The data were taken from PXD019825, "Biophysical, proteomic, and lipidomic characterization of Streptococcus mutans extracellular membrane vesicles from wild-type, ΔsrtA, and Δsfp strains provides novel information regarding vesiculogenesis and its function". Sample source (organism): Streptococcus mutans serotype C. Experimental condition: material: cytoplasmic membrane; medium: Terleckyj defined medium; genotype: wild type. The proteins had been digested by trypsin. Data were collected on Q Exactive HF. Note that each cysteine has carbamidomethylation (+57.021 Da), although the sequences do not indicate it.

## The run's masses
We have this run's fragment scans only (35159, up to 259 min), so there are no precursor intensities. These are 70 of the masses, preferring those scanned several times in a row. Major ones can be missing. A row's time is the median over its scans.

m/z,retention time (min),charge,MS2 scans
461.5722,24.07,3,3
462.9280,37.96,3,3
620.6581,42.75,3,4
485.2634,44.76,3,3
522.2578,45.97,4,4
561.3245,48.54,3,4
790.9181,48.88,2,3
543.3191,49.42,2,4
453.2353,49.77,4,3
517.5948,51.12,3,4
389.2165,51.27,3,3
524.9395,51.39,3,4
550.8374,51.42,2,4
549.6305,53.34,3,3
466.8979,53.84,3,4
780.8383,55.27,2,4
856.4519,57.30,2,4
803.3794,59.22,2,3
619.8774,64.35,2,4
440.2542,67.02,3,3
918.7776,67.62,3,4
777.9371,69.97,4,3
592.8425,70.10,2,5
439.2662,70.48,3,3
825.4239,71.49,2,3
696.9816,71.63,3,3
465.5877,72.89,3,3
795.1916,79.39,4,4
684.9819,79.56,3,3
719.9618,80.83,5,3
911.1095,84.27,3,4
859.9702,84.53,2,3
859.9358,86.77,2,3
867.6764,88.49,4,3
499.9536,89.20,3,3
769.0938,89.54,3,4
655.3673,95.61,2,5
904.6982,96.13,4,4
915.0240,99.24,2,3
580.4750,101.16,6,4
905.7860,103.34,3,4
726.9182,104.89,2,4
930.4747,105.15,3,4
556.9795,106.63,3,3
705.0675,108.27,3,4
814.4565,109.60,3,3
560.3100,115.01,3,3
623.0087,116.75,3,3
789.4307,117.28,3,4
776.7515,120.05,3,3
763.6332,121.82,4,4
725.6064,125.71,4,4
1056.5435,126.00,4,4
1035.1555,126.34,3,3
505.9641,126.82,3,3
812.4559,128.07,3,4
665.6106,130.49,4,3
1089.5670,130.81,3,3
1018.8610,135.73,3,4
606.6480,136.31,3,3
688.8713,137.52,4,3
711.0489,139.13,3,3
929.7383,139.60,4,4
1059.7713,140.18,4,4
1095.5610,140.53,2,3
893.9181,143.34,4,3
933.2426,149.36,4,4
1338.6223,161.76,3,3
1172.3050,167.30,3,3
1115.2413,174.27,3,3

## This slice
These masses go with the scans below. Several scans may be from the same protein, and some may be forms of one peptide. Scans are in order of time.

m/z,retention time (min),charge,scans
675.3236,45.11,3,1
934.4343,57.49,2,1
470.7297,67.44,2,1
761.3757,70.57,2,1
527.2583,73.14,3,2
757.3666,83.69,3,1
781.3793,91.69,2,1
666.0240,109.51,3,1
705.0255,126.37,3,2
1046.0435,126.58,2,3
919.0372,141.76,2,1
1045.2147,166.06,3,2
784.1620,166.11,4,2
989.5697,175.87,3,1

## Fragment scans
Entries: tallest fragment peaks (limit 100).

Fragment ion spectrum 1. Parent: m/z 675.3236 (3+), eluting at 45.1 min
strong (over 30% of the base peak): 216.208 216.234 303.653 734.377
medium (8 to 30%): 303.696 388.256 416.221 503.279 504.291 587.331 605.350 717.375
Peak labels: 734.38 b6, 388.26 y3, 717.38 y6, 504.29 b4, 605.35 b5, 503.28 y4, 587.33 b5-H2O
Leading candidate: RISFTESQDDQDVDLQK
Est. probability: 90%
Next best: none found

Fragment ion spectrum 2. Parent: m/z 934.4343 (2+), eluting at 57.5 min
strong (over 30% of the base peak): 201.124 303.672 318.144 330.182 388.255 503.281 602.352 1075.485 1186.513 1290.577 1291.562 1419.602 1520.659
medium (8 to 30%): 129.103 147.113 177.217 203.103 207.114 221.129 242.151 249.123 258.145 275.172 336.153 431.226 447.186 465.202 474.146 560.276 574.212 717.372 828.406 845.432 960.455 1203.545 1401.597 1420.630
Compared with scan 1, this peptide measures about 156.09 Da lighter. Recurring here: scan 1's y3, y4 and y6.
Peak labels: 1290.58 y11, 503.28 y4, 1075.49 y9, 602.35 y5, 330.18 b3-H2O, 1186.51 y10-NH3, 1419.60 y12, 201.12 b2, 388.26 y3, 1520.66 y13, 318.14 internal SFT-H2O, 960.46 y8, 275.17 y2, 258.15 y2-NH3, 147.11 y1, 221.13 internal FT-CO, 1203.55 y10, 129.10 y1-H2O, 828.41 y7-NH3, 431.23 b4-H2O, 242.15 internal LQ, 717.37 y6, 249.12 internal FT, 1401.60 y12-H2O, 845.43 y7, 560.28 b5-H2O, 336.15 internal SFT, 474.15 internal DDQD
Leading candidate: ISFTESQDDQDVDLQK
Est. probability: 99%
Next best: none found

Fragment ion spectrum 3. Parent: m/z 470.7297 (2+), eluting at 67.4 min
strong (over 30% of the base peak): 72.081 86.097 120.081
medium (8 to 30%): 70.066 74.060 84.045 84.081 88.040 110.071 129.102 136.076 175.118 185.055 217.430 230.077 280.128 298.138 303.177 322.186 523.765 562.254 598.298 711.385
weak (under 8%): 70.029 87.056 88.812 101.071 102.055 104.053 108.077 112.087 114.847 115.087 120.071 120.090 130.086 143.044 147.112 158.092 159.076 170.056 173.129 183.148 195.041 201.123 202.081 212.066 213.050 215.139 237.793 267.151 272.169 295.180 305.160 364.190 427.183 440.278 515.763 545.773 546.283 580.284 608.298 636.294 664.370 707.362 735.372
Peak labels: 86.10 imm. L/I, 120.08 imm. F, 230.08 b2, 598.30 y4, 175.12 y1, 88.04 a1, 711.39 y5, 84.05 imm. E-H2O, 322.19 y2, 212.07 b2-H2O, 580.28 y4-H2O, 305.16 y2-NH3, 102.06 imm. E, 202.08 a2, 158.09 y1-NH3, 213.05 b2-NH3, 87.06 imm. N, 112.09 imm. R-NH3
Leading candidate: DNLEFFR
Est. probability: 98%
Next best: none found

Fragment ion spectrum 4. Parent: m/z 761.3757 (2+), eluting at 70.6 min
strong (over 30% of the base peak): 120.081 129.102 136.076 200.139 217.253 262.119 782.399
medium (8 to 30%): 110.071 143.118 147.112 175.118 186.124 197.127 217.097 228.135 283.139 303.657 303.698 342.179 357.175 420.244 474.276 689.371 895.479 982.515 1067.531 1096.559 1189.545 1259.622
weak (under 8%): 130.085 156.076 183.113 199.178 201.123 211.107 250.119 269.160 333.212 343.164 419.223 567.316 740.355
Peak labels: 120.08 imm. F, 136.08 imm. Y, 262.12 b2, 782.40 y7, 129.10 y1-H2O, 1096.56 y10, 982.52 y9, 147.11 y1, 420.24 y4, 895.48 y8, 1259.62 y11, 333.21 y3, 567.32 y5, 201.12 internal SI, 183.11 internal SI-H2O, 130.09 y1-NH3
Leading candidate: FNYNSISQFSSVK selected as M+1
Est. probability: 99%
Next best: none found

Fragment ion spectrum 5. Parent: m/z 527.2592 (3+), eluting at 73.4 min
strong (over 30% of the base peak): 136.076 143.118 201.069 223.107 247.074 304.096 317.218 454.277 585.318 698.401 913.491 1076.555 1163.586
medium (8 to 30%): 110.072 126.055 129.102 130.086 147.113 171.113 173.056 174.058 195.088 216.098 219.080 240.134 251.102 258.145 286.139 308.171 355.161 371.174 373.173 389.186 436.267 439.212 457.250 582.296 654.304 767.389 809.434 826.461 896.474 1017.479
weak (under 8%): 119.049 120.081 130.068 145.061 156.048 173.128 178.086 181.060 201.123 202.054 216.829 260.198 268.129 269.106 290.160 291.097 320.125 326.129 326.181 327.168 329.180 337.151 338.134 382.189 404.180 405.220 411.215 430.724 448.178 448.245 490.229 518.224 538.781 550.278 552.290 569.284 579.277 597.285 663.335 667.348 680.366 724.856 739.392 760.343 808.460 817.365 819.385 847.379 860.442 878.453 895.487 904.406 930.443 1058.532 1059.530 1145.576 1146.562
Peak labels: 913.49 y8, 223.11 internal SY-CO, 454.28 y4, 136.08 imm. Y, 585.32 y5, 1163.59 y10, 698.40 y6, 317.22 y3, 247.07 b2, 1076.56 y9, 143.12 internal GL-CO, 304.10 b3, 258.15 internal GLS, 147.11 y1, 219.08 a2, 251.10 internal SY, 826.46 y7, 809.43 y7-NH3, 171.11 internal GL, 286.14 internal N[Deamidated]GL, 129.10 y1-H2O, 130.09 y1-NH3, 240.13 internal GLS-H2O, 110.07 imm. H, 582.30 y10 2+, 457.25 y8 2+, 373.17 internal N[Deamidated]GLS, 195.09 internal HG, 216.10 internal SQ, 439.21 internal LMHG, 308.17 internal HGL, 173.06 internal N[Deamidated]G, 436.27 y4-H2O, 895.49 y8-H2O, 269.11 internal MH, 326.13 internal MHG, 538.78 y9 2+, 201.12 internal LS, 329.18 internal SQL, 260.20 y2, 1145.58 y10-H2O, 382.19 internal LMH, 338.13 internal SYS, 405.22 y7-NH3 2+, 145.06 internal N[Deamidated]G-CO, 1146.56 y10-NH3, 1059.53 y9-NH3, 667.35 y12 2+, 448.25 y8-H2O 2+, 724.86 y13 2+, 173.13 internal LS-CO, 320.13 internal SYS-H2O
Leading candidate: MN[Deamidated]GLSYSQLMHGLK
Est. probability: 98%
Next best: none found

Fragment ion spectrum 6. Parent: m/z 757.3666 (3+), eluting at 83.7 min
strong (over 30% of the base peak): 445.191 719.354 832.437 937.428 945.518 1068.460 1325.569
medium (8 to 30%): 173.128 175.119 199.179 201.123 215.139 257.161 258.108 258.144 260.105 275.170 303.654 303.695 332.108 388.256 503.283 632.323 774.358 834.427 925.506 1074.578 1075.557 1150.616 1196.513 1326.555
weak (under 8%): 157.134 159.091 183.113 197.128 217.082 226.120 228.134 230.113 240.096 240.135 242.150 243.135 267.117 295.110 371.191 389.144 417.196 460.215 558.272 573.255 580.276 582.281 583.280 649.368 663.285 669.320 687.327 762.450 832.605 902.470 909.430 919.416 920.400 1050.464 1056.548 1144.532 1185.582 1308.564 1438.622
Peak labels: 719.35 y6, 832.44 y7, 937.43 b8, 1068.46 b9, 1325.57 b11, 945.52 y8, 445.19 internal ISED, 1074.58 y9, 258.14 y2-NH3, 201.12 internal IS, 632.32 y5, 503.28 y4, 332.11 internal SED, 257.16 y2-H2O, 388.26 y3, 258.11 internal QE, 260.11 internal MQ, 774.36 b7, 275.17 y2, 1196.51 b10, 173.13 internal IS-CO, 920.40 b8-NH3, 663.29 b11 2+, 669.32 b6-H2O, 295.11 internal YM, 183.11 internal IS-H2O, 919.42 b8-H2O, 1185.58 y10-NH3, 240.10 internal QE-H2O, 242.15 internal IQ, 909.43 a8, 582.28 b5-H2O, 1050.46 b9-H2O, 687.33 b6, 1056.55 y9-H2O, 230.11 internal QE-CO, 243.14 y4-H2O 2+, 460.22 b8-H2O 2+, 217.08 internal SE, 371.19 internal QEI, 267.12 internal YM-CO
Leading candidate: KIDDQSSYMQEIISEDIQK
Est. probability: 99%
Next best: none found

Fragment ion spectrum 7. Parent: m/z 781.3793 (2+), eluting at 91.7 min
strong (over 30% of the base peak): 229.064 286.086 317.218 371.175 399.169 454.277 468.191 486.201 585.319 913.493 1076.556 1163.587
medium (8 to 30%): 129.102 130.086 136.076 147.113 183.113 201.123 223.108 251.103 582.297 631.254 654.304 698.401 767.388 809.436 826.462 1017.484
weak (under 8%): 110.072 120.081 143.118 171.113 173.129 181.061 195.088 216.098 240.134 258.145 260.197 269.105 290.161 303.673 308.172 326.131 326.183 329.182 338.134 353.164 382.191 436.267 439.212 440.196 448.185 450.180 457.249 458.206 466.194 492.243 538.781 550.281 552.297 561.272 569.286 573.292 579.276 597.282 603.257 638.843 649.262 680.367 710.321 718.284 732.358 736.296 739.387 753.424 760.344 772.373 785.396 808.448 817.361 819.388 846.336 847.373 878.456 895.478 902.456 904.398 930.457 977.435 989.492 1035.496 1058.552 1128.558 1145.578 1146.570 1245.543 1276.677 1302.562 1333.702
Against scan 5, this peptide measures about 18.01 Da lighter. The peaks in common include scan 5's y6, y7, y8, y8 2+, y9, y9 2+, y10 and y10 2+. Shifted by that mass: that scan's b2 to 229.06, b3 to 286.09.
Peak labels: 913.49 y8, 1163.59 y10, 468.19 b5-H2O, 454.28 y4, 1076.56 y9, 286.09 b3, 399.17 b4, 371.18 a4, 486.20 b5, 585.32 y5, 229.06 b2, 317.22 y3, 698.40 y6, 826.46 y7, 136.08 imm. Y, 147.11 y1, 223.11 internal SY-CO, 809.44 y7-NH3, 631.25 b6-H2O, 183.11 internal LS-H2O, 582.30 y10 2+, 130.09 y1-NH3, 201.12 internal LS, 129.10 y1-H2O, 251.10 internal SY, 195.09 internal HG, 308.17 internal HGL, 977.44 b9, 895.48 y8-H2O, 439.21 internal LMHG, 1146.57 y10-NH3, 110.07 imm. H, 1145.58 y10-H2O, 143.12 internal GL-CO, 436.27 y4-H2O, 258.15 internal GLS, 538.78 y9 2+, 240.13 internal GLS-H2O, 173.13 internal LS-CO, 329.18 internal SQL, 1058.55 y9-H2O, 260.20 y2, 458.21 a5, 216.10 internal SQ, 457.25 y8 2+, 1302.56 b12, 736.30 b7, 326.13 internal MHG, 772.37 precursor-H2O 2+, 338.13 internal SYS, 1333.70 y12, 649.26 b6, 1276.68 y11, 171.11 internal GL, 269.11 internal MH, 638.84 y11 2+, 718.28 b7-H2O, 492.24 internal YSQL, 573.29 y10-H2O 2+, 382.19 internal LMH, 1245.54 b11, 466.19 internal SYSQ
Leading candidate: MN[Ammonia-loss]GLSYSQLMHGLK
Est. probability: 70%
Next best: none found

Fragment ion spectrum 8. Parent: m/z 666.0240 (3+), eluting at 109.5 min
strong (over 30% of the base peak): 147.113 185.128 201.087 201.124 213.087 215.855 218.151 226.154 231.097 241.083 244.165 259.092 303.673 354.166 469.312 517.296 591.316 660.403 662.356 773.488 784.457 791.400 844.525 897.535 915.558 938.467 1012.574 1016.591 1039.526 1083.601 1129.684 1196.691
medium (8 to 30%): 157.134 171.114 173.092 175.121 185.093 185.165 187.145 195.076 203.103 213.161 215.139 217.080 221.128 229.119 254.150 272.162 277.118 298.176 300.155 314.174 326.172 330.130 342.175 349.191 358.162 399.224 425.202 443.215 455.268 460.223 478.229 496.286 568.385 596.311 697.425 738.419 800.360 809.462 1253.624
Peak labels: 469.31 y4, 1083.60 y10, 244.17 y2, 226.15 y2-H2O, 1012.57 y9, 259.09 b2, 354.17 b3-H2O, 1196.69 y11, 784.46 y7, 231.10 a2, 147.11 y1, 241.08 b2-H2O, 897.54 y8, 330.13 internal AEE, 697.43 y6, 300.16 internal LAD, 443.22 b4, 326.17 internal EVP, 425.20 b4-H2O, 800.36 b7, 568.39 y5, 314.17 internal ELA, 399.22 internal VLAD, 358.16 internal EEV
Leading candidate: EELAEEVLADLSEVPKPK
Est. probability: 99%
Next best: none found

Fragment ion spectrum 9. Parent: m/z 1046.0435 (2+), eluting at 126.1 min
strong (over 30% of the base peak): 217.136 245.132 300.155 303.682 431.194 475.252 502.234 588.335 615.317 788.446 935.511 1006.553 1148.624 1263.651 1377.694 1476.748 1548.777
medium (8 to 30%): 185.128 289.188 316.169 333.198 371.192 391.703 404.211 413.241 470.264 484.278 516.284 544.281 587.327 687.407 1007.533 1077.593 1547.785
Peak labels: 300.16 internal LAD, 1377.69 y14, 431.19 b4, 217.14 a2, 1476.75 y15, 245.13 b2, 588.34 y6, 935.51 y9, 475.25 y5, 1006.55 y10, 1548.78 y16 iso1, 1148.62 y12, 788.45 y8, 615.32 b6, 1263.65 y13, 1547.79 y16, 371.19 internal ADLA, 1077.59 y11, 316.17 b3, 544.28 b5, 404.21 y4, 289.19 y3, 413.24 internal LADL, 516.28 a5, 687.41 y7, 185.13 internal LA
Leading candidate: MLADLAVNDAAAFTVLADAAK
Est. probability: 99%
Next best: none found

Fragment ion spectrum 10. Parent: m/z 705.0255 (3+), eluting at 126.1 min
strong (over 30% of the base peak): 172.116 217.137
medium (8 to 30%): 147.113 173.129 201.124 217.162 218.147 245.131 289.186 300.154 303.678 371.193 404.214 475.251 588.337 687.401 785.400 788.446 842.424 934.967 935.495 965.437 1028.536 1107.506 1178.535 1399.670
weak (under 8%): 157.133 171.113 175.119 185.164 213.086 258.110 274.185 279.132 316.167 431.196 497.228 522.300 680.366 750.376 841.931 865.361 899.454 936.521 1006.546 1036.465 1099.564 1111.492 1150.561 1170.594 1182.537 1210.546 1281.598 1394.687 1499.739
Relative to scan 9, the neutral mass is about 21.98 Da heavier. The peaks in common include that scan's b4, y3, y4, y5, y6, y7, y8 and y10. Moved by the same mass: that scan's y14 to 1399.67.
Peak labels: 217.14 a2, 300.15 internal LAD, 588.34 y6, 245.13 b2, 788.45 y8, 687.40 y7, 289.19 y3, 934.97 y19 2+, 475.25 y5, 1178.54 b12, 1399.67 y14, 147.11 y1, 965.44 b9, 1107.51 b11, 218.15 y2, 201.12 y2-NH3, 371.19 internal ADLA, 404.21 y4, 785.40 y16 2+, 316.17 b3, 899.45 y18 2+, 841.93 y17 2+, 1036.47 b10, 1006.55 y10, 258.11 internal ADA, 171.11 internal AV, 431.20 b4
Leading candidate: MLADLAVNDAAAFTVLADAAK + a sodium ion in place of a proton (+21.982 Da) (site open)
Est. probability: 90%
Next best: none found

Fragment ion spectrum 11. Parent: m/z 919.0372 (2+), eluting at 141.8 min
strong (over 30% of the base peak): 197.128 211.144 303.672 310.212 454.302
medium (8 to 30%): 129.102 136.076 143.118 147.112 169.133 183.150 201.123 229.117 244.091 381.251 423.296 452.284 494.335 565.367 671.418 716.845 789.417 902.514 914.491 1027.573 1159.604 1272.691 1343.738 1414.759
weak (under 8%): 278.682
Peak labels: 310.21 b3, 211.14 b2, 452.28 internal PVLAA, 1159.60 y10, 1343.74 y12, 1414.76 y13, 381.25 internal PVLA, 565.37 b6, 1272.69 y11, 902.51 y8, 423.30 b4, 147.11 y1, 183.15 a2, 129.10 y1-H2O, 494.34 b5
Leading candidate: LPVLAALEQLTVDDLVK
Est. probability: 99%
Next best: none found

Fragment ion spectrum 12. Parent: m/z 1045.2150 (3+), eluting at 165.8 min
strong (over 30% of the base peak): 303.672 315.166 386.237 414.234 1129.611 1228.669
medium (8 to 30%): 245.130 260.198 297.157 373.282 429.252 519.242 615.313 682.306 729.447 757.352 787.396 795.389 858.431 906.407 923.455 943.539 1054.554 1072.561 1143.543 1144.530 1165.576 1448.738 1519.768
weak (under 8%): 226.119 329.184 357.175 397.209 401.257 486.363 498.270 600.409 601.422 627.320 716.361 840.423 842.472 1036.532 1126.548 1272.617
Peak labels: 315.17 b3, 1129.61 y10, 414.23 b4, 1228.67 y11, 386.24 a4, 1448.74 y13, 943.54 y8, 615.31 internal PFAIAD, 729.45 y6, 297.16 b3-H2O, 429.25 internal PFAI, 373.28 y3, 260.20 y2, 245.13 internal PF, 842.47 b8, 600.41 y5, 716.36 y13-NH3 2+, 357.18 internal ENI, 397.21 b4-NH3, 486.36 y4
Leading candidate: SLNVPFAIADATALTEAGYVGEDVENILLK
Est. probability: 90%
Next best: none found

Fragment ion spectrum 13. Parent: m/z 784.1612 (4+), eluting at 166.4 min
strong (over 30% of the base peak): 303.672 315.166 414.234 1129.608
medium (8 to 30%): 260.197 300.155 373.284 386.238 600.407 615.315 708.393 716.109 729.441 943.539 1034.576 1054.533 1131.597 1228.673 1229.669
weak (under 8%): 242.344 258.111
The same neutral mass as scan 12, in a different charge state. Shared peaks include scan 12's b4, y2, y3, y5, y6, y8, y10 and y11.
Peak labels: 1129.61 y10, 315.17 b3, 414.23 b4, 615.32 internal PFAIAD, 1228.67 y11, 943.54 y8, 729.44 y6, 386.24 a4, 373.28 y3, 600.41 y5, 260.20 y2, 300.16 internal IAD
Leading candidate: SLNVPFAIADATALTEAGYVGEDVENILLK
Est. probability: 90%
Next best: none found

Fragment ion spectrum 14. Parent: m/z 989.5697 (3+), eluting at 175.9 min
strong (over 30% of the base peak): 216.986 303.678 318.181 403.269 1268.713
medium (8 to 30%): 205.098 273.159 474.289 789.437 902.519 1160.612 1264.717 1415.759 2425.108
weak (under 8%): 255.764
Peak labels: 318.18 b3, 1268.71 y23 2+, 205.10 b2, 789.44 y7, 902.52 y8, 474.29 y4
Leading candidate: FGLIPEFIGRLPVLAALEQLTVDDLVK
Est. probability: 60%
Next best: none found

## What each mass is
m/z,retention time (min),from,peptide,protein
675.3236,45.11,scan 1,RISFTESQDDQDVDLQK,clpX
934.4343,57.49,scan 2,ISFTESQDDQDVDLQK,clpX
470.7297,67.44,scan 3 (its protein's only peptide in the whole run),DNLEFFR,"ABC transporter, permease protein (Q8DRQ9) (rests on one peptide)"
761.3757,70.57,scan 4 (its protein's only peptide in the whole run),FNYNSISQFSSVK selected as M+1,"ABC transporter, permease protein (Q8DRQ9) (rests on one peptide)"
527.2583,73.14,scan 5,MN[Deamidated]GLSYSQLMHGLK,rplT
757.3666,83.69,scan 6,KIDDQSSYMQEIISEDIQK,clpX
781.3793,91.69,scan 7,MN[Ammonia-loss]GLSYSQLMHGLK (uncertain),"rplT, if the peptide is right"
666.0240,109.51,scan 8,EELAEEVLADLSEVPKPK,clpX
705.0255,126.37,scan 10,MLADLAVNDAAAFTVLADAAK with a sodium ion in place of a proton (+21.982 Da) (unlocalised),rplT
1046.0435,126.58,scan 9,MLADLAVNDAAAFTVLADAAK,rplT
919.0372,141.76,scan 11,LPVLAALEQLTVDDLVK,clpX
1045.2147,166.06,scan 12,SLNVPFAIADATALTEAGYVGEDVENILLK,clpX
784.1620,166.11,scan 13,SLNVPFAIADATALTEAGYVGEDVENILLK,clpX
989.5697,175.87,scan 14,FGLIPEFIGRLPVLAALEQLTVDDLVK (uncertain),"clpX, if the peptide is right"

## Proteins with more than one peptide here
- Scans 1, 2, 6, 8, 11, 12 and 13: 6 peptides of ATP-dependent Clp protease ATP-binding subunit ClpX (clpX, Q8DUI0). These scans cover residues 48-65, 95-111, 134-163, 274-292 and 303-319 of its 410 residues. Scan 14 may belong here too.
- Scans 3 and 4: 2 peptides of ABC transporter, permease protein (SMU_2160, Q8DRQ9). These scans cover residues 492-498 and 513-525 of its 857 residues.
- Scans 5, 9 and 10: 2 peptides of Large ribosomal subunit protein bL20 (rplT, Q8DV20). These scans cover residues 71-84 and 94-114 of its 119 residues. Scan 7 may belong here too.